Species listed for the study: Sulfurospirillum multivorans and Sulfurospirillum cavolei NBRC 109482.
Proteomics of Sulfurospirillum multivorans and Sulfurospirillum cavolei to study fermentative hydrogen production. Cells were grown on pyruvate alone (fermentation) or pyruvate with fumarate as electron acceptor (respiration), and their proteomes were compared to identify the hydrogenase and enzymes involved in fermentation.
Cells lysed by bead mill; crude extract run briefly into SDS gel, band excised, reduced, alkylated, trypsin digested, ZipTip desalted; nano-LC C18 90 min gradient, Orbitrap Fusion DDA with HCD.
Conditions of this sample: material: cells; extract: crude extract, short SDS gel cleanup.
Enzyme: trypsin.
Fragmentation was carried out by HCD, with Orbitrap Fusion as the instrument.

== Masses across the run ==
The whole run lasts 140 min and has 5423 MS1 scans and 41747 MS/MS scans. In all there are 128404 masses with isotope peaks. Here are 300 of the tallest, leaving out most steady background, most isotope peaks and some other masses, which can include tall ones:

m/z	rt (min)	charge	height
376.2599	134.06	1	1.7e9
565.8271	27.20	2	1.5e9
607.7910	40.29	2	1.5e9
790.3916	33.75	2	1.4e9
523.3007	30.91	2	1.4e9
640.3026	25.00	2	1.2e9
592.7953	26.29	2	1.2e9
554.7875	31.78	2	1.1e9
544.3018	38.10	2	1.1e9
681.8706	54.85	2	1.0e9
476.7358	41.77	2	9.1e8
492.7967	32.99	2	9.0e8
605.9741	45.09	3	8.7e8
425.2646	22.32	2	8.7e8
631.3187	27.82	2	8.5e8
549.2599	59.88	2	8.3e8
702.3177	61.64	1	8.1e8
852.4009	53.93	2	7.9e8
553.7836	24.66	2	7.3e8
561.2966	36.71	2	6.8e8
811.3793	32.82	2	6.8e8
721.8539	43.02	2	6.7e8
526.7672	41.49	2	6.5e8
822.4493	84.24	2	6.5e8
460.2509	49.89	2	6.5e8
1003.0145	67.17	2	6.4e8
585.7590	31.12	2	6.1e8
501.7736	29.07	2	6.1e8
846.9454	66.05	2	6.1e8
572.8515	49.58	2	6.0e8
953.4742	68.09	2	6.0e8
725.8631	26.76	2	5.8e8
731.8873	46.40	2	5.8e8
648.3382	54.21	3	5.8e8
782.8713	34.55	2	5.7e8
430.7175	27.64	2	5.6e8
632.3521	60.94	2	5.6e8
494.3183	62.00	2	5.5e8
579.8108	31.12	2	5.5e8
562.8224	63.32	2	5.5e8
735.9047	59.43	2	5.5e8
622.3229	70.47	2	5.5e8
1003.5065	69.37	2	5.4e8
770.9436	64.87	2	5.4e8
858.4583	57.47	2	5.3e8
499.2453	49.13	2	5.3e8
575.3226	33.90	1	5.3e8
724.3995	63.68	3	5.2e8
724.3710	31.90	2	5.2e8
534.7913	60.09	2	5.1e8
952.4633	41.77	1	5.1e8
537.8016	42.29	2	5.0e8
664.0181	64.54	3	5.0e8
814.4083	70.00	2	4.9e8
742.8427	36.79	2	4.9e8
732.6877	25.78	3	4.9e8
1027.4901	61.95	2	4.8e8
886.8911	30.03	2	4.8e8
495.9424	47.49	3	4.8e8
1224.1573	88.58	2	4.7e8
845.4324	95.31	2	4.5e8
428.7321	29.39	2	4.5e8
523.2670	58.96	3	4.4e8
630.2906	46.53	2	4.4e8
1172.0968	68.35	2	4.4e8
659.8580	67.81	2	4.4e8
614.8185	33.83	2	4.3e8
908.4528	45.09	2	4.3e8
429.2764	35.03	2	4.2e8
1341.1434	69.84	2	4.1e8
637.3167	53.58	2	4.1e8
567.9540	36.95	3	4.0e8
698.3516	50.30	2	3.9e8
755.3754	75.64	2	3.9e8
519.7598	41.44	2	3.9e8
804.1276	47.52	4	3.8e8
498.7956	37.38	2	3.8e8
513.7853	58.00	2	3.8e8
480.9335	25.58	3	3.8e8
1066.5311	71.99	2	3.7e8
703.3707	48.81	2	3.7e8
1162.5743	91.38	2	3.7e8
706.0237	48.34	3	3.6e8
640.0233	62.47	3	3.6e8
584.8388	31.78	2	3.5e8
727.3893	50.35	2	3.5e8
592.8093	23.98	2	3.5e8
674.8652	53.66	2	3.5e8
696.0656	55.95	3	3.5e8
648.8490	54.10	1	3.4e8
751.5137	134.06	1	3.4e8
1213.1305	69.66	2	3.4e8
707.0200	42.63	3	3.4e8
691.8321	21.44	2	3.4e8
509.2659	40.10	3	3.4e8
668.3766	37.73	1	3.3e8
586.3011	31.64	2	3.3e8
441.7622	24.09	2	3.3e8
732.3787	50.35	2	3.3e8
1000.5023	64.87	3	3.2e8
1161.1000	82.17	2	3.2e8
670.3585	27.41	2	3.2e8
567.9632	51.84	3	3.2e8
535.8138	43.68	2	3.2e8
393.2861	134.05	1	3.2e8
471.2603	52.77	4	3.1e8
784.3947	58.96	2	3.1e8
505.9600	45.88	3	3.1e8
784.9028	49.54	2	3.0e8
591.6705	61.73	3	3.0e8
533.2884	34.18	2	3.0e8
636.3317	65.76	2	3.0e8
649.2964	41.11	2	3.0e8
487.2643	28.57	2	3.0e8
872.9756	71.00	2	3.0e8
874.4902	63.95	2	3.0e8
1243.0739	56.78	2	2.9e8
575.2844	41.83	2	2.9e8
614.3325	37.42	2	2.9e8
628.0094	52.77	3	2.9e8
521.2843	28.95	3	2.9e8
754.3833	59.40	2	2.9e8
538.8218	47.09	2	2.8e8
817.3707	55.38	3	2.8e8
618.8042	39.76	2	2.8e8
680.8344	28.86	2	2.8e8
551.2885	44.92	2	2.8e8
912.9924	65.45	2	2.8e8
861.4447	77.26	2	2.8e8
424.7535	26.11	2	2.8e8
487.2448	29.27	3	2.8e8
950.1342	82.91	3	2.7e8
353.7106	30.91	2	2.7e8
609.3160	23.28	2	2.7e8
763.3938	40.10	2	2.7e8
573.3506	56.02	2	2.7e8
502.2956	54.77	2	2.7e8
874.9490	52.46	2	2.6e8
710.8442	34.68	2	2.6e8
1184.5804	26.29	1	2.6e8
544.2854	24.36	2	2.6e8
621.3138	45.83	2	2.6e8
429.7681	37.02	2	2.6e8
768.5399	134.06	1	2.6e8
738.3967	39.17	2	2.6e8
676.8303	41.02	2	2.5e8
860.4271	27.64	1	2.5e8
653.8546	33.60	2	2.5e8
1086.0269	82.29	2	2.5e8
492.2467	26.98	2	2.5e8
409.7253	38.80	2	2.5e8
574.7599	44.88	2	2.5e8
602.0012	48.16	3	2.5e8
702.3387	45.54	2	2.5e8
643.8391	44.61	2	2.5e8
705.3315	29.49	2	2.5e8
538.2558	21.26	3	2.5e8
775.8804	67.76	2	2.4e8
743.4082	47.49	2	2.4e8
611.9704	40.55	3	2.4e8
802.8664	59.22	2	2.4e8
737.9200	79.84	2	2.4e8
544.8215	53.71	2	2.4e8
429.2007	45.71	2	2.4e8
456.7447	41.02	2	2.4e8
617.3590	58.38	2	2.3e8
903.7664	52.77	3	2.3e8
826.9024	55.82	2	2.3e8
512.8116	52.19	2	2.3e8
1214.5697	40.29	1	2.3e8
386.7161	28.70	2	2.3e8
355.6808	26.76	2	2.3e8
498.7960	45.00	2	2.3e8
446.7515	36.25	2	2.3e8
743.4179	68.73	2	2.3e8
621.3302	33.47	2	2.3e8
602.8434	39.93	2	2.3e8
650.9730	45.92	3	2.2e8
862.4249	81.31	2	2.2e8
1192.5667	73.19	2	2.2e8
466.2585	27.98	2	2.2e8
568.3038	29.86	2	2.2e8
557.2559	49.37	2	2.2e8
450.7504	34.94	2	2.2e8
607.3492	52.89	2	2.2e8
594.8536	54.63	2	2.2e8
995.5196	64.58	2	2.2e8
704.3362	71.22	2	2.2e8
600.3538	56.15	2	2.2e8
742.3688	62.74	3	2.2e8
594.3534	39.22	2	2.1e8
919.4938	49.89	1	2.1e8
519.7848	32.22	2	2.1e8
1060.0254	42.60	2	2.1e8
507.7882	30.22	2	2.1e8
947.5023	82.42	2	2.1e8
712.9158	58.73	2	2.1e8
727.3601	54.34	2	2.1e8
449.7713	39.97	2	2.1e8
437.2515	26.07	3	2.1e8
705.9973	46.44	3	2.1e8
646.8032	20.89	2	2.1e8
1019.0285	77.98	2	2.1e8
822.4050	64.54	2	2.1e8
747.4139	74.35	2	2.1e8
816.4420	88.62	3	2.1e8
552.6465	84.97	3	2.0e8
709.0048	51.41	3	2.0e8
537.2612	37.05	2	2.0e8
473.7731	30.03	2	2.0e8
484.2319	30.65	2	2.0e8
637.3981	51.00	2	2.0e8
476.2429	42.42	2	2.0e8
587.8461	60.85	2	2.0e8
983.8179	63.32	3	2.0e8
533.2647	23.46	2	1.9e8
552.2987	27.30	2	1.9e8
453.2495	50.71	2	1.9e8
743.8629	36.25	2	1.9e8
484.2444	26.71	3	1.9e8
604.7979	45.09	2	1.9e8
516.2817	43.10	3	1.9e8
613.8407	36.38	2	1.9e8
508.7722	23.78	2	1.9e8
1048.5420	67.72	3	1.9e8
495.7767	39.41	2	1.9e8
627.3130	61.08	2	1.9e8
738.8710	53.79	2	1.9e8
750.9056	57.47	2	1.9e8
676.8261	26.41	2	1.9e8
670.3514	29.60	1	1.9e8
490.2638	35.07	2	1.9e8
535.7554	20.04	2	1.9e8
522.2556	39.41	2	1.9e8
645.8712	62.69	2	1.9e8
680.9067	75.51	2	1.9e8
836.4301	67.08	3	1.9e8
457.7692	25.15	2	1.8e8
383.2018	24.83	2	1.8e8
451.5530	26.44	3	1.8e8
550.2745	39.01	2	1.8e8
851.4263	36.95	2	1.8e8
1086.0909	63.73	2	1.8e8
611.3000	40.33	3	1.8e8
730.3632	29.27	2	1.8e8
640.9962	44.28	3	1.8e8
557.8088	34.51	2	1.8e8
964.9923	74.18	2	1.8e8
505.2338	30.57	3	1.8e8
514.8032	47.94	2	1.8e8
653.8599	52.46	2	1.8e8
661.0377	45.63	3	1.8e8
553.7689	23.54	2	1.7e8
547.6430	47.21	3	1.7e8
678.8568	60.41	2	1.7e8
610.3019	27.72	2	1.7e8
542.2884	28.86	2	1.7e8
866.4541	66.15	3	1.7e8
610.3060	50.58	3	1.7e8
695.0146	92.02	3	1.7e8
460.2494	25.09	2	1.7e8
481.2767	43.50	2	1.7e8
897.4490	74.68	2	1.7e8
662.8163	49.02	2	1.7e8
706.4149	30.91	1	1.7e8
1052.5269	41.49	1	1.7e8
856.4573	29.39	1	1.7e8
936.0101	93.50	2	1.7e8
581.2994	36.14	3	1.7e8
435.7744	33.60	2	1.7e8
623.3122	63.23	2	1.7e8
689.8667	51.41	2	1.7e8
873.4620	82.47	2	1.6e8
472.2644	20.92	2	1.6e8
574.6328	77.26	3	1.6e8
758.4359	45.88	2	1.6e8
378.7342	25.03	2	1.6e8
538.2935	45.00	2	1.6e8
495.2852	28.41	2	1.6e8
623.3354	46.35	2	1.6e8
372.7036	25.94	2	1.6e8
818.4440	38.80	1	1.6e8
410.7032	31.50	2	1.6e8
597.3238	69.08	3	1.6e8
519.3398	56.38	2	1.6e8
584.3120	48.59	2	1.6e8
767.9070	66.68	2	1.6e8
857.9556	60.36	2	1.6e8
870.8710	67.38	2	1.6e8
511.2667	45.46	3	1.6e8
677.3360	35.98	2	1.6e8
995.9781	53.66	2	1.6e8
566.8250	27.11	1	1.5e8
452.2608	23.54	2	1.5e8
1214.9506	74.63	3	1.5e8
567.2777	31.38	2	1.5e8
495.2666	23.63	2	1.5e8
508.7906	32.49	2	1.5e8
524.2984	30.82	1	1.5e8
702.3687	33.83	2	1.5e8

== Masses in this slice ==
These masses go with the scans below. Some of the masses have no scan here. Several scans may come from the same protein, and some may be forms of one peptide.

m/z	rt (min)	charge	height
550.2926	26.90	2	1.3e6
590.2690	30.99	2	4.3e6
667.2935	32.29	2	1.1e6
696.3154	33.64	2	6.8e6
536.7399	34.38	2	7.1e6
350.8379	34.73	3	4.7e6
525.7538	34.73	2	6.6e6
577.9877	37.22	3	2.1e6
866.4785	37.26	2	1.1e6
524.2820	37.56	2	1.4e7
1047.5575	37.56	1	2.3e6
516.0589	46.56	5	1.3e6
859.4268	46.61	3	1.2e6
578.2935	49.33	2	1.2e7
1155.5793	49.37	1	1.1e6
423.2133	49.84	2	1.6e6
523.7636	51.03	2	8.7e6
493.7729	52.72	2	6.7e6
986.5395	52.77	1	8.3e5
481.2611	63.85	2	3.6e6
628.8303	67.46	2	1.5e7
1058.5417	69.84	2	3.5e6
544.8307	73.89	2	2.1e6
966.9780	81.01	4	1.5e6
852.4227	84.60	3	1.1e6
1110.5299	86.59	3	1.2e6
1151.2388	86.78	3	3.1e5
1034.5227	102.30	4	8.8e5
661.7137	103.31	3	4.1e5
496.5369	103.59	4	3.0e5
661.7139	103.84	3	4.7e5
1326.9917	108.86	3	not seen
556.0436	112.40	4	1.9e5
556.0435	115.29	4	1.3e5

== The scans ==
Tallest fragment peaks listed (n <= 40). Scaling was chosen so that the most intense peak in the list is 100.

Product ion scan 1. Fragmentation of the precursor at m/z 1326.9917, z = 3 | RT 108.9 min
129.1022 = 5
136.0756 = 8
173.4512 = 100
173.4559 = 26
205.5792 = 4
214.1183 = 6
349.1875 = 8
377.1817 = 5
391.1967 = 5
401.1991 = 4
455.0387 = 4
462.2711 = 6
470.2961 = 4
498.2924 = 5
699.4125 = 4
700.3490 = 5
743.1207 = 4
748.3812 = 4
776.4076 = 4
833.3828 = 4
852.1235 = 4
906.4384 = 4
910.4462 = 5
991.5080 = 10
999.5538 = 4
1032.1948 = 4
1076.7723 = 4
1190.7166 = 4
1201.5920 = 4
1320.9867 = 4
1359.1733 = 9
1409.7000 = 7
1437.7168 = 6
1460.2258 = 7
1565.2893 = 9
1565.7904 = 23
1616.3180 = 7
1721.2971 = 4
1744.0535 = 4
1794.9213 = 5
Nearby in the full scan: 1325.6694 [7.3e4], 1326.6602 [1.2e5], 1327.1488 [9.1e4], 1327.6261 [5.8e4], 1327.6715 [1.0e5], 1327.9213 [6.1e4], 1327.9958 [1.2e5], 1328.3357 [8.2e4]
Peaks accounted for: no assignments
Possible sequences: not identified

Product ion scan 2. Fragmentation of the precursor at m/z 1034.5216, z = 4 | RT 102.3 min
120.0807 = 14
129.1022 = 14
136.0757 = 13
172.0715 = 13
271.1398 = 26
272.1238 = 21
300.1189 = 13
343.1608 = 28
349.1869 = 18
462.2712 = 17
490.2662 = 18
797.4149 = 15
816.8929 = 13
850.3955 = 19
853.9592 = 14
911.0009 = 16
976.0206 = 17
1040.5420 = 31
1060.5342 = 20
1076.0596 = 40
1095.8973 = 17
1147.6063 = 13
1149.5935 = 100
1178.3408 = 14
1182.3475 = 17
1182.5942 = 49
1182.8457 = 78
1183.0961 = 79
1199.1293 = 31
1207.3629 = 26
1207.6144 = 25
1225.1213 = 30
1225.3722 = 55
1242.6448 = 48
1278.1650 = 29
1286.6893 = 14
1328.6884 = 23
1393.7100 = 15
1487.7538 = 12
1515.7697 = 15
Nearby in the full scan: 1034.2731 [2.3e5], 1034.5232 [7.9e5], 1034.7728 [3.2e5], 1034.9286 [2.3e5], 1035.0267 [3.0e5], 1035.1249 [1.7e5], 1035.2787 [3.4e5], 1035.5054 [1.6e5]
Peaks accounted for: imm. F 120.0807, a2 129.1022, imm. Y 136.0757, int DNL 343.1608, a5 462.2712, b5 490.2662, y14++ 797.4149, b9 850.3955, y15++ 853.9592, y17++ 976.0206, y18++ 1040.5420, b11 1060.5342, y19++ 1076.0596, y10 1147.6063, y20++ 1149.5935, y21++ 1199.1293, y22++ 1242.6448, y23++ 1278.1650, y24++ 1328.6884
Possible sequences:
  GVGYLGSDTPLTTSETASVFAEMLIFDAIKDNLSASEKR isolated at M+1 (90%)

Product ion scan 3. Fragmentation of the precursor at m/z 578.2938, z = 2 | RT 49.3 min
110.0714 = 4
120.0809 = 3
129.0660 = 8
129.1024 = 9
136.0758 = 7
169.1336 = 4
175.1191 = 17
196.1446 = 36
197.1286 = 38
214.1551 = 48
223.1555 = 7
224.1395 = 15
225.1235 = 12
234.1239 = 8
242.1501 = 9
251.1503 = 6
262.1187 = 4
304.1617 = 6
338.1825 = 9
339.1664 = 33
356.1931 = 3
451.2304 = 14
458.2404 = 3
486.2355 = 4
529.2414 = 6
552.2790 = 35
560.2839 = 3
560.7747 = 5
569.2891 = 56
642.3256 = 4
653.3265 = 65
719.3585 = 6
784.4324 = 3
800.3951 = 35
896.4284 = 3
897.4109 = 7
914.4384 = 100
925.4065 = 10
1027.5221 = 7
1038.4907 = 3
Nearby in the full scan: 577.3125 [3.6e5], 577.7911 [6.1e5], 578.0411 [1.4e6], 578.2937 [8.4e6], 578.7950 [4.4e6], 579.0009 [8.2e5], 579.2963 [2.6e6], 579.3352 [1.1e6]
Peaks accounted for: imm. F 120.0809, y1 175.1191, a2 214.1551, b2-H2O 224.1395, b2-NH3 225.1235, int NF-CO 234.1239, b2 242.1501, int NF 262.1187, y2 304.1617, b3-H2O 338.1825, b3-NH3 339.1664, b3 356.1931, y3 451.2304, b4-NH3 486.2355, y4 552.2790, parent-H2O++ 569.2891, y5 653.3265, y6 800.3951, y7-H2O 896.4284, y7-NH3 897.4109, y7 914.4384, y8 1027.5221
Possible sequences:
  QINFTTFER (99%)

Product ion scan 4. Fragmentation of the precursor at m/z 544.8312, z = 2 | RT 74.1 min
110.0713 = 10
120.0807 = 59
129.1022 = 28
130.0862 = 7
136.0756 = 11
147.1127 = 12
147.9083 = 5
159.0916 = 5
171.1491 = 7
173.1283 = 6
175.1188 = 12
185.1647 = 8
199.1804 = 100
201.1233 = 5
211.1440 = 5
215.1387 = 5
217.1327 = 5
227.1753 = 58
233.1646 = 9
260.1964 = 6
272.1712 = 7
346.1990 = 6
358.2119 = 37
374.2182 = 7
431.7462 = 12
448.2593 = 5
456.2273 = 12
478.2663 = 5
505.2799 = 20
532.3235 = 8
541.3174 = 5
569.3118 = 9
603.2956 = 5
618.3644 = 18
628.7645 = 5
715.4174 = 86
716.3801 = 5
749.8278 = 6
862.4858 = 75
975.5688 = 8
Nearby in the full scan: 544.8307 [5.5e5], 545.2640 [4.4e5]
Peaks accounted for: imm. F 120.0807, y1-H2O 129.1022, y1-NH3 130.0862, y1 147.1127, a2 199.1804, int PL 211.1440, b2 227.1753, y2 260.1964, y7++ 358.2119, y8++ 431.7462, y4 448.2593, int PLGGM 456.2273, y5 505.2799, int PLGGML 569.3118, y6 618.3644, y7 715.4174, y8 862.4858, y9 975.5688
Possible sequences:
  IIFPLGGMLK (99%)

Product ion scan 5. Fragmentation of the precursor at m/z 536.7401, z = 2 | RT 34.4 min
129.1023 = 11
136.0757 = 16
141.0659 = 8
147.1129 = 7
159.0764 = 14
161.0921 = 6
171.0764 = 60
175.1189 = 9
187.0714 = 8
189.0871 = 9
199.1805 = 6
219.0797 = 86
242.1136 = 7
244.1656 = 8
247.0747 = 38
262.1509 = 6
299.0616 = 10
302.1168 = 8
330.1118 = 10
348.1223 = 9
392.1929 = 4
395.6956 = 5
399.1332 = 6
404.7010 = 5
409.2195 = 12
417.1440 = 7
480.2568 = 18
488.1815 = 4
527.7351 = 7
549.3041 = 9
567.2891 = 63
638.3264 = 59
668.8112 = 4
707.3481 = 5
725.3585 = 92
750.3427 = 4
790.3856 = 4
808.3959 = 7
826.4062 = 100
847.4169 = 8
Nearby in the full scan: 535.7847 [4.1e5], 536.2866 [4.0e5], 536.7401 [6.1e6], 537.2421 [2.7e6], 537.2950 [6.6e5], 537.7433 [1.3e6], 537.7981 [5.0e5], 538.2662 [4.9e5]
Peaks accounted for: int SA-H2O 141.0659, int SA 159.0764, int TS-CO 161.0921, int TS-H2O 171.0764, y1 175.1189, int TS 189.0871, a2 219.0797, b2 247.0747, y2 262.1509, b3-H2O 330.1118, b3 348.1223, y3-NH3 392.1929, y8-H2O++ 404.7010, y3 409.2195, b4-H2O 417.1440, y4 480.2568, b5-H2O 488.1815, parent-H2O++ 527.7351, y5 567.2891, y6 638.3264, y7-H2O 707.3481, y7 725.3585, y8-H2O 808.3959, y8 826.4062
Possible sequences:
  DMTSASAFSR (99%)

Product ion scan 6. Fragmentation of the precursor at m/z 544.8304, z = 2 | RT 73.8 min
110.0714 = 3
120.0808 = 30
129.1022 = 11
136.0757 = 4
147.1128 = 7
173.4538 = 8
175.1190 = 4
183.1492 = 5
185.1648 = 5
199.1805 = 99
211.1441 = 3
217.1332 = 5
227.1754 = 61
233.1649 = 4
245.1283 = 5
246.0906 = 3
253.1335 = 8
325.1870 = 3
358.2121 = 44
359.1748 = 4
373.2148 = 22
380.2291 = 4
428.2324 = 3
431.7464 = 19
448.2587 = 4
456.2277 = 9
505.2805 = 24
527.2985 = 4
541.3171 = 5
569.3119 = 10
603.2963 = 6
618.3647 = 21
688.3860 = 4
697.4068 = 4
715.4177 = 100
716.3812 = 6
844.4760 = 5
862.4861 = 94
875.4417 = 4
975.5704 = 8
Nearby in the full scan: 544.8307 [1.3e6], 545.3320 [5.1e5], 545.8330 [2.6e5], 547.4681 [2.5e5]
Same precursor as scan 4 and at about the same time. Recurring here: scan 4's y4, y5, y6, y7, y7++, y8, y8++ and y9.
Peaks accounted for: imm. F 120.0808, y1-H2O 129.1022, y1 147.1128, int PL-CO 183.1492, a2 199.1805, int PL 211.1441, int FP-CO 217.1332, b2 227.1754, int FP 245.1283, int GGM 246.0906, int PLGG 325.1870, y7++ 358.2121, int LGGM 359.1748, y8++ 431.7464, y4 448.2587, int PLGGM 456.2277, y5 505.2805, int PLGGML 569.3119, y6 618.3647, y7 715.4177, y8 862.4861, y9 975.5704
Possible sequences:
  IIFPLGGMLK (99%)

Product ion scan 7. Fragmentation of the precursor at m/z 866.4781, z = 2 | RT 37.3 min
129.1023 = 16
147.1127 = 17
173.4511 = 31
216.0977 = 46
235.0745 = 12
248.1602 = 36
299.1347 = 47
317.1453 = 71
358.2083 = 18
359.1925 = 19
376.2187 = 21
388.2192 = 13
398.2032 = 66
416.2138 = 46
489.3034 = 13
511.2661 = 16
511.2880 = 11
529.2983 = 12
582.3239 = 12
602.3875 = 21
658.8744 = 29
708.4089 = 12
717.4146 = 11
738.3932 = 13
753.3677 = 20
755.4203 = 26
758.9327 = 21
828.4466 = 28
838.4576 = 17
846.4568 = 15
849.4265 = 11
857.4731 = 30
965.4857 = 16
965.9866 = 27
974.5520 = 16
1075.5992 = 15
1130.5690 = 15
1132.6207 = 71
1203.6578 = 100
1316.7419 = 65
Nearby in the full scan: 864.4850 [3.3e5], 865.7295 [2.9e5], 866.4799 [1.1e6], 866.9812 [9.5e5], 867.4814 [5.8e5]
Peaks accounted for: y1-H2O 129.1023, y1 147.1127, b2 216.0977, y2 248.1602, b3-H2O 299.1347, b3 317.1453, y3-H2O 358.2083, y3-NH3 359.1925, y3 376.2187, a4 388.2192, b4-H2O 398.2032, b4 416.2138, y4 489.3034, b5-H2O 511.2880, b5 529.2983, b6-H2O 582.3239, y5 602.3875, y12++ 658.8744, y13++ 708.4089, y6 717.4146, y14++ 758.9327, y7-H2O 828.4466, y7 846.4568, parent-H2O++ 857.4731, y8 974.5520, y9 1075.5992, b11 1130.5690, y10 1132.6207, y11 1203.6578, y12 1316.7419
Possible sequences:
  TNTVIAGTKEDLIQTK (99%)

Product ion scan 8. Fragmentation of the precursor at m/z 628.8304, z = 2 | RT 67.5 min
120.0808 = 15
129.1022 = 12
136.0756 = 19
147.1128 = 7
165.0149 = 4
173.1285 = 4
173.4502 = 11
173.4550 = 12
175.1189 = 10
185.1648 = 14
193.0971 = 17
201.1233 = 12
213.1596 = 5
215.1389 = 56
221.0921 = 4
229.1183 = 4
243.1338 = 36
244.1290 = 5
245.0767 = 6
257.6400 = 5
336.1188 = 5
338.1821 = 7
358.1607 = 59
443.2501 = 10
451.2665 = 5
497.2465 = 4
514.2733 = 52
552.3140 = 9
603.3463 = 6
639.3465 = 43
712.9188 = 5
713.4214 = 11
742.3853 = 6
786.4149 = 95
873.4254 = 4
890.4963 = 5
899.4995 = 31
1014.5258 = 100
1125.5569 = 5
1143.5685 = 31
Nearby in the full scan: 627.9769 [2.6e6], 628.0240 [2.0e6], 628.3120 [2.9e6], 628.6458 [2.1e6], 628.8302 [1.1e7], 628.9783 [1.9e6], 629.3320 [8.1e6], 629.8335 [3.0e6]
Peaks accounted for: imm. F 120.0808, imm. Y 136.0756, y1 175.1189, int DI-CO 201.1233, a2 215.1389, int DI 229.1183, b2 243.1338, int ED 245.0767, y2 338.1821, b3 358.1607, y3 451.2665, y4 552.3140, y5 639.3465, y6 786.4149, y7 899.4995, y8 1014.5258, y9-H2O 1125.5569, y9 1143.5685
Possible sequences:
  IEDIFSTLYR (99%)

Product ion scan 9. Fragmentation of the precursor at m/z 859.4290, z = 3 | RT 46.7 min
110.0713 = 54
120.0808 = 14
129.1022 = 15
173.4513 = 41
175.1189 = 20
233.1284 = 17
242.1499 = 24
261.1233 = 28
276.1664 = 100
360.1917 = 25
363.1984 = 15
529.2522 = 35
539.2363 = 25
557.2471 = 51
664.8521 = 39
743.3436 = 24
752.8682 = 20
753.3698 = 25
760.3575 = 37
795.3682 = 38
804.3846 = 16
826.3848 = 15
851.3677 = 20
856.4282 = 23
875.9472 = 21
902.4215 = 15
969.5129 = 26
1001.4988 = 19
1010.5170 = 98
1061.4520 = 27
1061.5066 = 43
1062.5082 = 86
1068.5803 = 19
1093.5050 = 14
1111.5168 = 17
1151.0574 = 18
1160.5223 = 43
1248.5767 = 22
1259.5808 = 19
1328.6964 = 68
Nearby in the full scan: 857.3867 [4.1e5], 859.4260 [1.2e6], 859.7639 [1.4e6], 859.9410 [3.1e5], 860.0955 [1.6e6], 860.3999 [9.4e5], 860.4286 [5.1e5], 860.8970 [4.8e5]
Peaks accounted for: imm. H 110.0713, imm. F 120.0808, y1 175.1189, int PY-CO 233.1284, int PY 261.1233, y2 276.1664, int PYV 360.1917, a6 529.2522, b6-H2O 539.2363, b6 557.2471, y11++ 664.8521, y6 743.3436, b16++ 804.3846, b9 826.3848, y7 856.4282, y15++ 875.9472, y8 969.5129, y18++ 1010.5170, y9 1068.5803, b12-H2O 1093.5050, b12 1111.5168, b22++ 1151.0574, b13 1248.5767, y11 1328.6964
Possible sequences:
  GGAFSHPATPSTHPYVLLNHTDTR (90%)

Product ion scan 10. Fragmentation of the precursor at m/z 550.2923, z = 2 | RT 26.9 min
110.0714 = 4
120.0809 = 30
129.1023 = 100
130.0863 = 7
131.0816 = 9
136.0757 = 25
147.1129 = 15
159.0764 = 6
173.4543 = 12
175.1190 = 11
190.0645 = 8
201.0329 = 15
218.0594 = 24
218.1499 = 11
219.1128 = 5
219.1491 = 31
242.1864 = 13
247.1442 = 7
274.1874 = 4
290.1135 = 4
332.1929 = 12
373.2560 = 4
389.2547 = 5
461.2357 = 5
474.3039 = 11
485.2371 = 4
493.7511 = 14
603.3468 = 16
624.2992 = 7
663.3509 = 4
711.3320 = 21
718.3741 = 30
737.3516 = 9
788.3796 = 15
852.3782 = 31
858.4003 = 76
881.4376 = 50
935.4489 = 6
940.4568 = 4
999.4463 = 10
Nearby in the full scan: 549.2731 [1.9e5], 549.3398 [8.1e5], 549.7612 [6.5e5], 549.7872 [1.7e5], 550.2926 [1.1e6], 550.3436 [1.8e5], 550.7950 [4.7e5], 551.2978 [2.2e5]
Peaks accounted for: imm. F 120.0809, y1-H2O 129.1023, y1-NH3 130.0863, imm. Y 136.0757, y1 147.1129, b2 242.1864, y3 332.1929, b3 389.2547, y4 461.2357, y8-NH3++ 485.2371, y8++ 493.7511, y5 624.2992, y6 711.3320, y7 858.4003
Possible sequences:
  LKFSYEGQK (99%)
Probably co-isolated: GC[Carbamidomethyl]YDETVVR, 2+, precursor 549.75. Ions: y1 175.1190, b2 218.0594, y2 274.1874, y3 373.2560, y4 474.3039, y5 603.3468, y6 718.3741, y7 881.4376

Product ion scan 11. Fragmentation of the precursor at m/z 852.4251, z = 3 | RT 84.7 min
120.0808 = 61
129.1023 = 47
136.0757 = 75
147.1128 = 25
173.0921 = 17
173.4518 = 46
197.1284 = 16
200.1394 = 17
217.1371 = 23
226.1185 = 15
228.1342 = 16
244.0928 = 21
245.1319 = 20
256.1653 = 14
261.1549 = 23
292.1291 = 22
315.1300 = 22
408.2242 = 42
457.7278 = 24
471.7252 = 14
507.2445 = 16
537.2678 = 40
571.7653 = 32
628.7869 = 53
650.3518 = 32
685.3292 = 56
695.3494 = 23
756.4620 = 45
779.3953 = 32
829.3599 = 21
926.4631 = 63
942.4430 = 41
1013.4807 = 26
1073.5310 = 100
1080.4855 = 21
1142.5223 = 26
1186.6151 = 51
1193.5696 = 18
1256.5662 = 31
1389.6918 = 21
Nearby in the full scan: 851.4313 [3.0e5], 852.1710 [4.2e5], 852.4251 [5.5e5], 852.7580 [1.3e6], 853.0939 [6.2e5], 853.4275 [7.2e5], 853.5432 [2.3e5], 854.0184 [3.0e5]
Peaks accounted for: imm. F 120.0808, y1-H2O 129.1023, imm. Y 136.0757, y1 147.1128, int NI-CO 200.1394, int NI 228.1342, int EN 244.0928, y2 261.1549, b2 292.1291, int AEN 315.1300, y3 408.2242, b8++ 471.7252, b9++ 507.2445, y4 537.2678, b10++ 571.7653, b11++ 628.7869, y5 650.3518, b12++ 685.3292, y6 779.3953, b7 829.3599, y7 926.4631, b8 942.4430, b9 1013.4807, y8 1073.5310, b10 1142.5223, y9 1186.6151, b11 1256.5662
Possible sequences:
  YQQAHSNIAENLLFFELEFNK (99%)

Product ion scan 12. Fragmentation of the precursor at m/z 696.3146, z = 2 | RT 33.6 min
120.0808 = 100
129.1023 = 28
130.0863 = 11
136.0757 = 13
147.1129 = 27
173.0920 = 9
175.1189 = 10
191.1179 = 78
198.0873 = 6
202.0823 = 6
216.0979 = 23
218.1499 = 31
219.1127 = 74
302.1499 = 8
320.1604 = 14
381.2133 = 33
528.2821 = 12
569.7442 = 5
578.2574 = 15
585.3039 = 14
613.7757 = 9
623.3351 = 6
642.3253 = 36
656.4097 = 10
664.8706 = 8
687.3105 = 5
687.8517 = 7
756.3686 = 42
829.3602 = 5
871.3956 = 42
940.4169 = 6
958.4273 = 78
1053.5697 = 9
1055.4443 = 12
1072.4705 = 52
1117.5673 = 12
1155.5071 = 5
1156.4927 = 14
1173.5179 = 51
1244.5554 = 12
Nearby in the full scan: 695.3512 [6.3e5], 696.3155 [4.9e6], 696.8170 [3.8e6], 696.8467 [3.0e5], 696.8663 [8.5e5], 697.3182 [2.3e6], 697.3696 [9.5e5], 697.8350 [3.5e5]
Peaks accounted for: imm. F 120.0808, y1-H2O 129.1023, y1-NH3 130.0863, imm. Y 136.0757, y1 147.1129, int AT 173.0920, a2 191.1179, int TN-H2O 198.0873, int NS 202.0823, int TN 216.0979, y2 218.1499, b2 219.1127, b3-H2O 302.1499, b3 320.1604, y3 381.2133, y4 528.2821, y11-H2O++ 578.2574, y5 585.3039, y12-H2O++ 613.7757, y6 642.3253, parent-H2O++ 687.3105, y7 756.3686, y8 871.3956, y9-H2O 940.4169, y9 958.4273, y10-NH3 1055.4443, y10 1072.4705, y11-H2O 1155.5071, y11-NH3 1156.4927, y11 1173.5179, y12 1244.5554
Possible sequences:
  FATNSDNGGFYAK (99%)

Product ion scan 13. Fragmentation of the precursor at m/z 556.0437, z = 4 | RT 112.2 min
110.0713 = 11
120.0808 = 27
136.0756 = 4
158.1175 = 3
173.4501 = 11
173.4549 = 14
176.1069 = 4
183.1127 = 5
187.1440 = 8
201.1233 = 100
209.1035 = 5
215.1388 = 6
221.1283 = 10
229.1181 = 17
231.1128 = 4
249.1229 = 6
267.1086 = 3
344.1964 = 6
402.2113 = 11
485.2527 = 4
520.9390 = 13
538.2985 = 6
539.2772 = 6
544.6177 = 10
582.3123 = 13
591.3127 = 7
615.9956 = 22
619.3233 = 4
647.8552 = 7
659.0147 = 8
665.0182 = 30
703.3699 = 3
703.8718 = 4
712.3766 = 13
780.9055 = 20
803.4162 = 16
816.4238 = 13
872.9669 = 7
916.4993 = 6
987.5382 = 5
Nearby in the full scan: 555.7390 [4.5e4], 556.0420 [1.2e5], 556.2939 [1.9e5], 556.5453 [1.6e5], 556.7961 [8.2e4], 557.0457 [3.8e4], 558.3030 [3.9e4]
Peaks accounted for: imm. H 110.0713, imm. F 120.0808, imm. Y 136.0756, int TL-CO 187.1440, a2 201.1233, int AH 209.1035, int TL 215.1388, int FT-CO 221.1283, b2 229.1181, int FT-H2O 231.1128, int FT 249.1229, int HE 267.1086, y6++ 402.2113, y13+++ 520.9390, y4 538.2985, y14+++ 544.6177, y15+++ 582.3123, y10++ 591.3127, y16+++ 615.9956, y11++ 647.8552, y17+++ 665.0182, y12-H2O++ 703.3699, y12-H2O++ isotope 703.8718, y12++ 712.3766, y13++ 780.9055, y6 803.4162, y14++ 816.4238, y15++ 872.9669, y7 916.4993, y8 987.5382
Possible sequences:
  DLFTLAHELGHAIHQYLSR (99%)

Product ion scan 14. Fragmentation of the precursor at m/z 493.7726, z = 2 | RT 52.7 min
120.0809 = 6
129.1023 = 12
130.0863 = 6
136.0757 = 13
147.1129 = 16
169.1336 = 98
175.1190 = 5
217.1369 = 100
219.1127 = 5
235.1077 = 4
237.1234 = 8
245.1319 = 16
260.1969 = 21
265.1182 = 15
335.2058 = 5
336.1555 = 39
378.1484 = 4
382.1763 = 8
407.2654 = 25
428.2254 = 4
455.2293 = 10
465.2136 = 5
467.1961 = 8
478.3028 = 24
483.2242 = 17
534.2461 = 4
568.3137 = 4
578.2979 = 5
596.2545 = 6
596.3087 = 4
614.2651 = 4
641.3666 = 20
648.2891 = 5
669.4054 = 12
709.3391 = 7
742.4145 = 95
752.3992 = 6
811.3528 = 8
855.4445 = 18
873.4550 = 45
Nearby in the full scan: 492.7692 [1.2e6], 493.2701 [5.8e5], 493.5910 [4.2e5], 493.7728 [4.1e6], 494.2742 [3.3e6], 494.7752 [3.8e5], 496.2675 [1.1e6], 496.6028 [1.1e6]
Peaks accounted for: imm. F 120.0809, y1-H2O 129.1023, y1-NH3 130.0863, imm. Y 136.0757, y1 147.1129, a2 217.1369, int AF 219.1127, int YA 235.1077, int TY-CO 237.1234, b2 245.1319, y2 260.1969, int TY 265.1182, int TYA 336.1555, int YAF 382.1763, y3 407.2654, y7-H2O++ 428.2254, int MTYA 467.1961, y4 478.3028, int TYAF 483.2242, y5 641.3666, b6-H2O 709.3391, y6 742.4145, y7-H2O 855.4445, y7 873.4550
Possible sequences:
  IMTYAFLK (99%)

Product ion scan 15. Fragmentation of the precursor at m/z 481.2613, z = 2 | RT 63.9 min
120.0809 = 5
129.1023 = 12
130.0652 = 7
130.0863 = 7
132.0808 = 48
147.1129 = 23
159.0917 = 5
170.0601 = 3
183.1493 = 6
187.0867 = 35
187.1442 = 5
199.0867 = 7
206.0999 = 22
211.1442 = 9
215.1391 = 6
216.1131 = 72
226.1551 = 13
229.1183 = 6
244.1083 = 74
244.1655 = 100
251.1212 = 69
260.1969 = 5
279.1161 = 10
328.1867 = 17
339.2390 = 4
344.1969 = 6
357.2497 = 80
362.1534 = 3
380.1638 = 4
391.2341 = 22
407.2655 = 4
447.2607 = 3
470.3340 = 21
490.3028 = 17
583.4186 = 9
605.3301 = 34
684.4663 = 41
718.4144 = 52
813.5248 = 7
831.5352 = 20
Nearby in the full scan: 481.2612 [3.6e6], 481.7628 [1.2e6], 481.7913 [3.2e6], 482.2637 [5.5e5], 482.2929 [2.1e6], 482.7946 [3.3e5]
Peaks accounted for: imm. F 120.0809, y1-H2O 129.1023, y1-NH3 130.0863, y1 147.1129, imm. W 159.0917, a2 216.1131, y2-H2O 226.1551, int ID 229.1183, b2 244.1083, y2 244.1655, int IDV 328.1867, int VFP 344.1969, y3 391.2341, y4 490.3028, y5 605.3301, y6 718.4144
Possible sequences:
  GWIDVFPK (99%)

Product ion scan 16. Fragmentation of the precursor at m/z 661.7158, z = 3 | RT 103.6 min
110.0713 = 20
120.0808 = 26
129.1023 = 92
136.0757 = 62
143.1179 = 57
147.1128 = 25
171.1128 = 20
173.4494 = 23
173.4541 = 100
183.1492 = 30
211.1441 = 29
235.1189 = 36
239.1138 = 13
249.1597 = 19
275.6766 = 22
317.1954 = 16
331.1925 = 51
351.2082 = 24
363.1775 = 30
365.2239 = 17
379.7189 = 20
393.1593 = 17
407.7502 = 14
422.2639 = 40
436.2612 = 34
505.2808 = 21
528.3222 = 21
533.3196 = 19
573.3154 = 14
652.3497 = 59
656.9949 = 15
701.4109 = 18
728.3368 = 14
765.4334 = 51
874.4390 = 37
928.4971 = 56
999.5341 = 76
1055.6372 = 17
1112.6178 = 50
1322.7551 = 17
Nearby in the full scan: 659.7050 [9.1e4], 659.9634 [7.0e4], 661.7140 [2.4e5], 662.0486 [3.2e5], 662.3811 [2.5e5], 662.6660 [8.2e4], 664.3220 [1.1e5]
Peaks accounted for: imm. H 110.0713, imm. F 120.0808, y1-H2O 129.1023, imm. Y 136.0757, a2 143.1179, y1 147.1128, b2 171.1128, int PL-CO 183.1492, int PL 211.1441, int PH 235.1189, b6++ 331.1925, int PHQ 363.1775, b7++ 379.7189, int FNM 393.1593, b8++ 436.2612, y4 505.2808, b10++ 528.3222, b5 533.3196, int PHQPL 573.3154, y5 652.3497, y6 765.4334, y7 928.4971, y8 999.5341, b10 1055.6372, y9 1112.6178, y11 1322.7551
Possible sequences:
  GLKPHQPLLAYIFNMIK (99%)

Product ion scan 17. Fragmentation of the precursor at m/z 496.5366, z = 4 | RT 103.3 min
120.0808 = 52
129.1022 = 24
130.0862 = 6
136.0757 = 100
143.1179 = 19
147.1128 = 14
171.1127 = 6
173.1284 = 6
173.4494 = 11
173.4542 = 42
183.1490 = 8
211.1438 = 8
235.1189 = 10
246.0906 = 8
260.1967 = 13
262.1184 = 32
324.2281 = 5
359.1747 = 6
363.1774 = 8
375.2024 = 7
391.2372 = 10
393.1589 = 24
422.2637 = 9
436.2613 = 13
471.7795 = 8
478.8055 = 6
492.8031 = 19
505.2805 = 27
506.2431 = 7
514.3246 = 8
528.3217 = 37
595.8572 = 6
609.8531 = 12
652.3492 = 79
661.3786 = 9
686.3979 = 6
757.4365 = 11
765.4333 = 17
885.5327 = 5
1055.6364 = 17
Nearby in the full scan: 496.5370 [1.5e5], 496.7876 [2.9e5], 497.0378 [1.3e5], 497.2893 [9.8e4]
Same neutral mass as scan 16, at another charge and at about the same time. Recurring here: scan 16's b2, b8++, b10, b10++, y1, y4, y5 and y6.
Peaks accounted for: imm. F 120.0808, y1-H2O 129.1022, y1-NH3 130.0862, imm. Y 136.0757, a2 143.1179, y1 147.1128, b2 171.1127, int PL-CO 183.1490, int PL 211.1438, int PH 235.1189, int NM 246.0906, y2 260.1967, int FN 262.1184, int PLL 324.2281, int NMI 359.1747, int PHQ 363.1774, int IFN 375.2024, y3 391.2372, int FNM 393.1589, b8++ 436.2613, b9++ 492.8031, y4 505.2805, int IFNM 506.2431, b10++ 528.3217, b11++ 609.8531, y5 652.3492, b6 661.3786, int PHQPLL 686.3979, y6 765.4333, b10 1055.6364
Possible sequences:
  GLKPHQPLLAYIFNMIK (99%)

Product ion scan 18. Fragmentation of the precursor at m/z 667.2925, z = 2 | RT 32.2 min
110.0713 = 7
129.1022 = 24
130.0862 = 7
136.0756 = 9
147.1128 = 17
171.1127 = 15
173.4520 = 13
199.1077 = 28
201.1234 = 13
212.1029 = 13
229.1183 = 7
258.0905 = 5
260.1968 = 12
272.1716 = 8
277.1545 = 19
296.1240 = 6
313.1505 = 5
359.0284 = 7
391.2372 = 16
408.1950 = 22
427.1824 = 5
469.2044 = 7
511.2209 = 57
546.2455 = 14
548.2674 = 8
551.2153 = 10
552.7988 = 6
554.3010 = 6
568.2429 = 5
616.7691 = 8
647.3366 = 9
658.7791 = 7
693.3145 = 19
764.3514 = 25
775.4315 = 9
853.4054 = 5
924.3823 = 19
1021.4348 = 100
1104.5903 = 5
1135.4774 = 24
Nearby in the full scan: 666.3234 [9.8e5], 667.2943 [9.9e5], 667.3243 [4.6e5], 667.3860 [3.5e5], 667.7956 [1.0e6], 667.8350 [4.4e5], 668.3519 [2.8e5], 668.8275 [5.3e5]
Peaks accounted for: a2 171.1127, b2 199.1077, int PN 212.1029, int PC[Carbamidomethyl] 258.0905, y2 272.1716, b3-NH3 296.1240, b3 313.1505, y8++ 511.2209, y4 546.2455, y9++ 568.2429, y10++ 616.7691, parent-NH3++ 658.7791, y5 693.3145, y6 764.3514, y7 924.3823, y8 1021.4348, y9 1135.4774
Possible sequences:
  TPNPC[Carbamidomethyl]AFC[Carbamidomethyl]NPR (99%)
Probably co-isolated: DLSEIKVGGASEK, 2+, precursor 666.85. Ions: y1 147.1128, b2 229.1183, y6 548.2674, y7 647.3366, y8 775.4315, y11 1104.5903

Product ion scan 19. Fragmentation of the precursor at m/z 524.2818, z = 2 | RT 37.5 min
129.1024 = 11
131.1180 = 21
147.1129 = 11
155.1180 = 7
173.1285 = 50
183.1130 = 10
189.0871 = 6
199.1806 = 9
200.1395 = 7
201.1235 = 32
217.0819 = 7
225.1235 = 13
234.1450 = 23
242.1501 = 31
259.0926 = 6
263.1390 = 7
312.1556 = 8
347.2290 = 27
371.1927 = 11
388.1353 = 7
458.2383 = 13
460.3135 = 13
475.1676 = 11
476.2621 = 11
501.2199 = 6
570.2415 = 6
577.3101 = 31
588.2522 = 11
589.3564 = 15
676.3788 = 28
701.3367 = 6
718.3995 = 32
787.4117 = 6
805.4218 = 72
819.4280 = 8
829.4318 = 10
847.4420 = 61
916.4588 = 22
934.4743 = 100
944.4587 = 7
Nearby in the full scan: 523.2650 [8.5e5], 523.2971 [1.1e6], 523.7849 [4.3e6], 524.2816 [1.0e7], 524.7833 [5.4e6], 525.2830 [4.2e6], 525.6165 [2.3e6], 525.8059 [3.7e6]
Peaks accounted for: y1-H2O 129.1024, y1 147.1129, a2 173.1285, b2-H2O 183.1130, int SE-CO 189.0871, b2 201.1235, int SE 217.0819, y2 234.1450, int EE 259.0926, b3-H2O 312.1556, y3 347.2290, int EEE 388.1353, y4 460.3135, int SEEE 475.1676, int EEEI 501.2199, b5-H2O 570.2415, b5 588.2522, y5 589.3564, b6 701.3367, y6 718.3995, y7-H2O 829.4318, y7 847.4420, y8-H2O 916.4588, y8 934.4743
Possible sequences:
  LSEEEILSK (99%)

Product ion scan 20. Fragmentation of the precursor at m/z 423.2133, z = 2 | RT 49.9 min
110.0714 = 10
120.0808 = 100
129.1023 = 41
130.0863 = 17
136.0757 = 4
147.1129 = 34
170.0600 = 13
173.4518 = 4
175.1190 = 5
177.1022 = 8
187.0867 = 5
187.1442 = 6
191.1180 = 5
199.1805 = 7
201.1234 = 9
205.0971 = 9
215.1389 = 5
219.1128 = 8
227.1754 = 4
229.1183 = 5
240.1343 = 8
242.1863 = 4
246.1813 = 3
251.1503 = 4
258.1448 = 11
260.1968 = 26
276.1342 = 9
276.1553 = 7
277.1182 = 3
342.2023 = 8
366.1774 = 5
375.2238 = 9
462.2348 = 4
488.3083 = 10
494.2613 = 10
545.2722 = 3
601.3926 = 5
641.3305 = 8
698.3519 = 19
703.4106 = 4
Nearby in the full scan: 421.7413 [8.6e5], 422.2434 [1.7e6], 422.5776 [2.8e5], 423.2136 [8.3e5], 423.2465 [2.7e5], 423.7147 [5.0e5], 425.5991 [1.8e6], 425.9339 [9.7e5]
Peaks accounted for: imm. F 120.0808, y1-H2O 129.1023, y1-NH3 130.0863, y1 147.1129, a2 177.1022, b2-H2O 187.0867, int FA-CO 191.1180, b2 205.0971, int FA 219.1128, y2-H2O 258.1448, int GFA 276.1342, y2 276.1553, int FE 277.1182, y4 494.2613, y5 641.3305, y6 698.3519
Possible sequences:
  FGFAFEK (99%)

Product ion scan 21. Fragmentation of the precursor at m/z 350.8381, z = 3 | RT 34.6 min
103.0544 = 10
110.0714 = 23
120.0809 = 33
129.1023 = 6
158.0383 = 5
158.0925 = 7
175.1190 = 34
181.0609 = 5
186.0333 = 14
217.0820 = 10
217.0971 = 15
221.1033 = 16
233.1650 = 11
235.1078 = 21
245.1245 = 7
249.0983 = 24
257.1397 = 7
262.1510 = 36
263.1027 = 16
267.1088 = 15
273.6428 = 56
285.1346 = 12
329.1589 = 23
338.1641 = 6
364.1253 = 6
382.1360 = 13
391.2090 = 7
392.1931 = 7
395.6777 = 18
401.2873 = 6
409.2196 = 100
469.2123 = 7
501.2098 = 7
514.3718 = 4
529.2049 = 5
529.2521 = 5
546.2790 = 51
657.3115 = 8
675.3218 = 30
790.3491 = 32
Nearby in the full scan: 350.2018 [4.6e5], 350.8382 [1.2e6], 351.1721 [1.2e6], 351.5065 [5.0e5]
Peaks accounted for: imm. H 110.0714, imm. F 120.0809, y1-NH3 158.0925, y1 175.1190, int FS-H2O 217.0971, a2 233.1650, int FS 235.1078, y2-NH3 245.1245, int EH-H2O 249.0983, int HF-CO 257.1397, y2 262.1510, int FD 263.1027, int EH 267.1088, y4++ 273.6428, int HF 285.1346, y5-H2O++ 329.1589, y5++ 338.1641, int DEH-H2O 364.1253, int DEH 382.1360, y3-H2O 391.2090, y3-NH3 392.1931, y6++ 395.6777, y3 409.2196, y7++ 469.2123, int EHFS 501.2098, int FDEH 529.2049, y4-NH3 529.2521, y4 546.2790, y5-H2O 657.3115, y5 675.3218, y6 790.3491
Possible sequences:
  LFDEHFSR (99%)

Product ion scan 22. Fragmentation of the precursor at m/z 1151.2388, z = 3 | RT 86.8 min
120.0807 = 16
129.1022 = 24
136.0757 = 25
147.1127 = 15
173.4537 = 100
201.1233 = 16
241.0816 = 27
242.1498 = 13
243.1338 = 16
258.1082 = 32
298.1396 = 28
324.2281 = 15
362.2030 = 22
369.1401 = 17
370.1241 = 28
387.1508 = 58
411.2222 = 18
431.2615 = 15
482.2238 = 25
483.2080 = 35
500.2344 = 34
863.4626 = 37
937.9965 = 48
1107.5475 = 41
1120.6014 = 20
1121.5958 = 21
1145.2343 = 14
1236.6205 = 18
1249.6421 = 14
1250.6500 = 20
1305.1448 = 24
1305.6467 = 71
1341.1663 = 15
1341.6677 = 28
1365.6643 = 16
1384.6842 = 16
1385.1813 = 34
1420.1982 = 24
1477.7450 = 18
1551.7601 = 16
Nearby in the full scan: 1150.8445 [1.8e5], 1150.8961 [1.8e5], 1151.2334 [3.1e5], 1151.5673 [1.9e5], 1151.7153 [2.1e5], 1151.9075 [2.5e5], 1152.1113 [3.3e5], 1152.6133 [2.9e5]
Peaks accounted for: no assignments
Possible sequences: no confident match

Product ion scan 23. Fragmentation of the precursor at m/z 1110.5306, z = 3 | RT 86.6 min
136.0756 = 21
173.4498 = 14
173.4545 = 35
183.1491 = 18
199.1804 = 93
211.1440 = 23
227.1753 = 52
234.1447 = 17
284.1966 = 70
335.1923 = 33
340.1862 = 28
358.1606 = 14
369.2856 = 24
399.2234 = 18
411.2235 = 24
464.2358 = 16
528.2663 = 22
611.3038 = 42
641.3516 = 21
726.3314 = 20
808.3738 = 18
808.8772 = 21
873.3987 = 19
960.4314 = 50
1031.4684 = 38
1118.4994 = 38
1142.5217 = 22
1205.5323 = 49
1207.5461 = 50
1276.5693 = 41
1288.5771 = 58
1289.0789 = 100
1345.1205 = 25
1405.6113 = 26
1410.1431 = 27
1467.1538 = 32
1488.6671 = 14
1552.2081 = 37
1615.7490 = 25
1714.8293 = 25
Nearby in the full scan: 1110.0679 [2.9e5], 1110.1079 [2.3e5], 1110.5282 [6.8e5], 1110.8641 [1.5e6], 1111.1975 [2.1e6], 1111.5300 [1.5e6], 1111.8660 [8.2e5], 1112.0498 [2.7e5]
Peaks accounted for: imm. Y 136.0756, int PL-CO 183.1491, a2 199.1804, int PL 211.1440, b2 227.1753, y2 234.1447, b3 284.1966, y3 335.1923, int PLE 340.1862, int LDE 358.1606, int LGLD 399.2234, int APLE 411.2235, y4 464.2358, y5 611.3038, b6 641.3516, y6 726.3314, y15++ 808.3738, y15++ isotope 808.8772, y7 873.3987, y8 960.4314, y9 1031.4684, y10 1118.4994, y20++ 1142.5217, y11 1205.5323, y12 1276.5693, y22++ 1288.5771, y22++ isotope 1289.0789, y23++ 1345.1205, y13 1405.6113, y25++ 1467.1538, y27++ 1552.2081, y15 1615.7490, b14 1714.8293
Possible sequences:
  LLGLDELYEYDRYAPLEASSASFDFETSK (99%)

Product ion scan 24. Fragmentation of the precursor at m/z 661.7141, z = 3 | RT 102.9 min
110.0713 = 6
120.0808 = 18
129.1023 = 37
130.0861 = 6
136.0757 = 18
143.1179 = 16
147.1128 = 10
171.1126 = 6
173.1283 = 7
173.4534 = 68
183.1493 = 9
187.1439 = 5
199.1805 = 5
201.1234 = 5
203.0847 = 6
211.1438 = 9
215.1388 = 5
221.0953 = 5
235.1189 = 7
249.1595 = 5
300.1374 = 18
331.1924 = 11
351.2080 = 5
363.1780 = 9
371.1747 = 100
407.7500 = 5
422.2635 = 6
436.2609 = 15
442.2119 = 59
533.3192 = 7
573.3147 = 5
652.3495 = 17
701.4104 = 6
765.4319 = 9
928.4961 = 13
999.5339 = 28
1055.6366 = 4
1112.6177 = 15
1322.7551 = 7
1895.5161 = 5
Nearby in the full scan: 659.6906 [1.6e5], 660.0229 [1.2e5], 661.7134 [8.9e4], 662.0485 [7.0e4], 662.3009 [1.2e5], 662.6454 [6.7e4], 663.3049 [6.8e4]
The same neutral mass as scan 17, in a different charge state and at about the same time. The peaks in common include scan 17's b2, b8++, b10, y1, y5 and y6.
Peaks accounted for: imm. H 110.0713, imm. F 120.0808, y1-H2O 129.1023, y1-NH3 130.0861, imm. Y 136.0757, a2 143.1179, y1 147.1128, b2 171.1126, b6++ 331.1924, int PHQ 363.1780, b8++ 436.2609, b5 533.3192, int PHQPL 573.3147, y5 652.3495, y6 765.4319, y7 928.4961, y8 999.5339, b10 1055.6366, y9 1112.6177, y11 1322.7551
Possible sequences:
  GLKPHQPLLAYIFNMIK (99%)

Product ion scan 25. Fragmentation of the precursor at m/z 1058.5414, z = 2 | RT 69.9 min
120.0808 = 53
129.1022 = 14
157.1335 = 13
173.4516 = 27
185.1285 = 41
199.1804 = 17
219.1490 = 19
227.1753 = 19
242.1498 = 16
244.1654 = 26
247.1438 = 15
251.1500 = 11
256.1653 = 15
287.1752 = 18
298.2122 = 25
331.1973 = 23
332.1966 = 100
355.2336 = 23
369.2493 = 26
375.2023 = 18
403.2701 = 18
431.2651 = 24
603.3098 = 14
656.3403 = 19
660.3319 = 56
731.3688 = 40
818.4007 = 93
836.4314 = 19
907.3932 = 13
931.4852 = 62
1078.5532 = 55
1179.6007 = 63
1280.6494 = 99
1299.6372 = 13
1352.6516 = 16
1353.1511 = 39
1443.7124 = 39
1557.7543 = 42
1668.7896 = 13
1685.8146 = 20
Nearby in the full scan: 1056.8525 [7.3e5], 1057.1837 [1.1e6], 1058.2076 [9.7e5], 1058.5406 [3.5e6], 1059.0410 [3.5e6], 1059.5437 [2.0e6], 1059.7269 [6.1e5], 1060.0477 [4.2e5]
Peaks accounted for: imm. F 120.0808, y1-H2O 129.1022, a2 157.1335, b2 185.1285, int FV-CO 219.1490, y2 244.1654, int FV 247.1438, y3 331.1973, b3 332.1966, int FVQ 375.2023, a4 403.2701, b4 431.2651, y6 603.3098, b6-NH3 656.3403, y7 660.3319, y8 731.3688, y9 818.4007, b7 836.4314, y10 931.4852, y11 1078.5532, y12 1179.6007, y13 1280.6494, y14 1443.7124, y15 1557.7543, y16-NH3 1668.7896, y16 1685.8146
Possible sequences:
  ALFVQNYTTFLSAGGSQSPK (99%)

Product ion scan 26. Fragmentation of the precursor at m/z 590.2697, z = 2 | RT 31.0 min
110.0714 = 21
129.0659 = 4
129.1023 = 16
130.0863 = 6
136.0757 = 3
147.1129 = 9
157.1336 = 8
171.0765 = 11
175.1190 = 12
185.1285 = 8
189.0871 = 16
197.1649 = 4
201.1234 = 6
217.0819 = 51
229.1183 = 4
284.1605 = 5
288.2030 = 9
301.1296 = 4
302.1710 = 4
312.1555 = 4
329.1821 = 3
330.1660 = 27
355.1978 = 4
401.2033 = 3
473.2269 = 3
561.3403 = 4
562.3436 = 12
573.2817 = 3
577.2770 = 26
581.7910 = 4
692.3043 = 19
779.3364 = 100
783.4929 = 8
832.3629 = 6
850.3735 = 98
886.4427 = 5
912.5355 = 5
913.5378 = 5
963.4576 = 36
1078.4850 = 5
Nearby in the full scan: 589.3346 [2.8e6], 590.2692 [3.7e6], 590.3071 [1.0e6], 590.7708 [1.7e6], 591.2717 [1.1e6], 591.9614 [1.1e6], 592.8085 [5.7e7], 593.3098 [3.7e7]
Peaks accounted for: int LA-CO 157.1336, y1 175.1190, int LA 185.1285, a2 189.0871, int DL-CO 201.1234, b2 217.0819, int DL 229.1183, y2 288.2030, a3 302.1710, b3-H2O 312.1555, b3 330.1660, b4 401.2033, y8-H2O++ 473.2269, y4 577.2770, y5 692.3043, y6 779.3364, y7-H2O 832.3629, y7 850.3735, y8 963.4576, y9 1078.4850
Possible sequences:
  TDLASDC[Carbamidomethyl]ELR (99%)

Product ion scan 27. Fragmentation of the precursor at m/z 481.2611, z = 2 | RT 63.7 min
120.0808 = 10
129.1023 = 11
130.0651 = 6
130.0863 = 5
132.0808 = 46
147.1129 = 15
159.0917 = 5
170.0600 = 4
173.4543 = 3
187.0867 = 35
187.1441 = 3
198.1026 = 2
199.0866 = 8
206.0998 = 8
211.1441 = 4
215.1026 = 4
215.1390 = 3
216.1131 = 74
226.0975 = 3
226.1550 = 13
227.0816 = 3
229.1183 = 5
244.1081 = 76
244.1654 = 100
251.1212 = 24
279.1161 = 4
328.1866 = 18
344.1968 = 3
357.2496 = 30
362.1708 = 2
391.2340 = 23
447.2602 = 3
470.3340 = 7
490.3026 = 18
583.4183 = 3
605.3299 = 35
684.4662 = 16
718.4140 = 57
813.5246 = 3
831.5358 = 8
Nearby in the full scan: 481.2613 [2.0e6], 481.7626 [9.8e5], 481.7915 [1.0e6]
The same precursor as scan 15 and at about the same time. Shared peaks include scan 15's b2, y1, y2, y3, y4, y5 and y6.
Peaks accounted for: imm. F 120.0808, y1-H2O 129.1023, y1-NH3 130.0863, y1 147.1129, imm. W 159.0917, int DV 215.1026, a2 216.1131, b2-H2O 226.0975, y2-H2O 226.1550, int ID 229.1183, b2 244.1081, y2 244.1654, int IDV 328.1866, int VFP 344.1968, int DVF 362.1708, y3 391.2340, y4 490.3026, y5 605.3299, y6 718.4140
Possible sequences:
  GWIDVFPK (99%)

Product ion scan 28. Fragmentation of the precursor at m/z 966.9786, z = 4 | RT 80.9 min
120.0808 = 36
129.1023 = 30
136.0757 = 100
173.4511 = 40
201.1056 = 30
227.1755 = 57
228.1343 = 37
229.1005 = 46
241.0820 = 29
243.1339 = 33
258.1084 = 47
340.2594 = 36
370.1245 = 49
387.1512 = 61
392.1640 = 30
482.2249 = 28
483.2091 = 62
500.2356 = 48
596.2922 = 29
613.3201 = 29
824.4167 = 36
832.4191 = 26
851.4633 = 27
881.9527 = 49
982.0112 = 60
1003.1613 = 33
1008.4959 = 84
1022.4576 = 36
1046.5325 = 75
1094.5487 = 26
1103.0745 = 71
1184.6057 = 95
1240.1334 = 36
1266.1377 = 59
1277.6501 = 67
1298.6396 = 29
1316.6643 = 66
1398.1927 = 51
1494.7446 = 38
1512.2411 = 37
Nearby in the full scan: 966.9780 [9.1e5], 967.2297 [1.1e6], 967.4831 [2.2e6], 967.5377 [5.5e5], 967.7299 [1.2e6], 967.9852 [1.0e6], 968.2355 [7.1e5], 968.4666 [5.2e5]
Peaks accounted for: imm. Y 136.0757, int PM-CO 201.1056, int LI 227.1755, int PM 229.1005, b2-NH3 241.0820, int EL 243.1339, b2 258.1084, b3-NH3 370.1245, b3 387.1512, int PMY 392.1640, b4-H2O 482.2249, b4-NH3 483.2091, b4 500.2356, b5-NH3 596.2922, b5 613.3201, b8-H2O 824.4167, y13++ 832.4191, y14++ 881.9527, y16++ 982.0112, y24+++ 1008.4959, y17++ 1046.5325, y18++ 1103.0745, y19++ 1184.6057, y20++ 1266.1377, y10 1277.6501, y21++ 1316.6643, y22++ 1398.1927, y24++ 1512.2411
Possible sequences:
  QEELIASAPMYTYYLESLVEEKPYQLSQKEER (90%)

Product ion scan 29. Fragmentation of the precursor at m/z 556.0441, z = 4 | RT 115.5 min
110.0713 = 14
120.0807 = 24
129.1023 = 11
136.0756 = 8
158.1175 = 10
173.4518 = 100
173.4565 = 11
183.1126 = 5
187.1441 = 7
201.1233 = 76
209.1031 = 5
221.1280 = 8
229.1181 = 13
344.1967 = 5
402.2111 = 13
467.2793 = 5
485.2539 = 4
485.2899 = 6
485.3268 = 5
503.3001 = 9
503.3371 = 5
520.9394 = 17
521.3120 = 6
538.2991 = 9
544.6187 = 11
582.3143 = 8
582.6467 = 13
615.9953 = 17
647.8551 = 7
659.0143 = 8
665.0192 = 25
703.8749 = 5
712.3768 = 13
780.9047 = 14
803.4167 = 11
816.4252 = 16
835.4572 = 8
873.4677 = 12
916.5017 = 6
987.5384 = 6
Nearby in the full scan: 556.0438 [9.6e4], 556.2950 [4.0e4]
Same precursor as scan 13, but 3 min later. Recurring here: that scan's y12++, y13++, y13+++, y14++, y14+++, y15+++, y16+++ and y17+++.
Peaks accounted for: imm. H 110.0713, imm. F 120.0807, imm. Y 136.0756, a2 201.1233, int AH 209.1031, b2 229.1181, y6++ 402.2111, y13+++ 520.9394, y4 538.2991, y14+++ 544.6187, y15+++ 582.3143, y15+++ isotope 582.6467, y16+++ 615.9953, y11++ 647.8551, y17+++ 665.0192, y12++ 712.3768, y13++ 780.9047, y6 803.4167, y14++ 816.4252, y7 916.5017, y8 987.5384
Possible sequences:
  DLFTLAHELGHAIHQYLSR (99%)

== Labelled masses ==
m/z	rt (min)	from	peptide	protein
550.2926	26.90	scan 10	LKFSYEGQK	Oligoendopeptidase F (A0AA86APZ7)
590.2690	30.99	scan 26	TDLASDC[Carbamidomethyl]ELR	Oligoendopeptidase F (A0AA86APZ7)
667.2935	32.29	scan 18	TPNPC[Carbamidomethyl]AFC[Carbamidomethyl]NPR	mnmA
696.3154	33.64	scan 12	FATNSDNGGFYAK	Oligoendopeptidase F (A0AA86APZ7)
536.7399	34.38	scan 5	DMTSASAFSR	Oligoendopeptidase F (A0AA86APZ7)
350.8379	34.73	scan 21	LFDEHFSR	Oligoendopeptidase F (A0AA86APZ7)
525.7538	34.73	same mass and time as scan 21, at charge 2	LFDEHFSR	Oligoendopeptidase F (A0AA86APZ7)
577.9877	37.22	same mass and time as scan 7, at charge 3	TNTVIAGTKEDLIQTK	mnmA
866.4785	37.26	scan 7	TNTVIAGTKEDLIQTK	mnmA
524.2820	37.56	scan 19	LSEEEILSK	Oligoendopeptidase F (A0AA86APZ7)
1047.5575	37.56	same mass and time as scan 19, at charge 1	LSEEEILSK	Oligoendopeptidase F (A0AA86APZ7)
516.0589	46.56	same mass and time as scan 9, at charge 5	GGAFSHPATPSTHPYVLLNHTDTR	Oligoendopeptidase F (A0AA86APZ7)
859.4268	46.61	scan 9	GGAFSHPATPSTHPYVLLNHTDTR	Oligoendopeptidase F (A0AA86APZ7)
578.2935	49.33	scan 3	QINFTTFER	Oligoendopeptidase F (A0AA86APZ7)
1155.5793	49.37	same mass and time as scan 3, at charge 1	QINFTTFER	Oligoendopeptidase F (A0AA86APZ7)
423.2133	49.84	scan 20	FGFAFEK	mnmA
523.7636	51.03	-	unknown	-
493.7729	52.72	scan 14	IMTYAFLK	Oligoendopeptidase F (A0AA86APZ7)
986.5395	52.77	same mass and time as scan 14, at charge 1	IMTYAFLK	Oligoendopeptidase F (A0AA86APZ7)
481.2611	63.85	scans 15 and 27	GWIDVFPK	Oligoendopeptidase F (A0AA86APZ7)
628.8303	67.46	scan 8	IEDIFSTLYR	Oligoendopeptidase F (A0AA86APZ7)
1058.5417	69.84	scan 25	ALFVQNYTTFLSAGGSQSPK	Oligoendopeptidase F (A0AA86APZ7)
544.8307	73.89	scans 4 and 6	IIFPLGGMLK	mnmA
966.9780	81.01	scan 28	QEELIASAPMYTYYLESLVEEKPYQLSQKEER	Oligoendopeptidase F (A0AA86APZ7)
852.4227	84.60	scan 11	YQQAHSNIAENLLFFELEFNK	Oligoendopeptidase F (A0AA86APZ7)
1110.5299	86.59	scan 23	LLGLDELYEYDRYAPLEASSASFDFETSK	Oligoendopeptidase F (A0AA86APZ7)
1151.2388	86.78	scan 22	unknown	-
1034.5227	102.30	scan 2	GVGYLGSDTPLTTSETASVFAEMLIFDAIKDNLSASEKR isolated at M+1	Oligoendopeptidase F (A0AA86APZ7)
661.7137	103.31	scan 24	GLKPHQPLLAYIFNMIK	Oligoendopeptidase F (A0AA86APZ7)
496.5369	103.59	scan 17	GLKPHQPLLAYIFNMIK	Oligoendopeptidase F (A0AA86APZ7)
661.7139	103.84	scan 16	GLKPHQPLLAYIFNMIK	Oligoendopeptidase F (A0AA86APZ7)
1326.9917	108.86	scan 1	unknown	-
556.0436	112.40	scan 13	DLFTLAHELGHAIHQYLSR	Oligoendopeptidase F (A0AA86APZ7)
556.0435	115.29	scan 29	DLFTLAHELGHAIHQYLSR	Oligoendopeptidase F (A0AA86APZ7)

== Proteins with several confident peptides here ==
- Scans 2, 3, 5, 8, 9, 10, 11, 12, 13, 14, 15, 16, 17, 19, 21, 23, 24, 25, 26, 27, 28 and 29: 18 peptides of Oligoendopeptidase F (SMUL_2275, A0AA86APZ7). These scans cover residues 62-103, 109-140, 146-181, 200-226, 270-298, 323-330, 335-358, 360-417, 424-442 and 518-537 of its 573 residues.
- Scans 4, 6, 7, 18 and 20: 4 peptides of tRNA-specific 2-thiouridylase MnmA (mnmA, A0AA86E3Z6). These scans cover residues 85-95, 98-104, 151-160 and 252-267 of its 339 residues.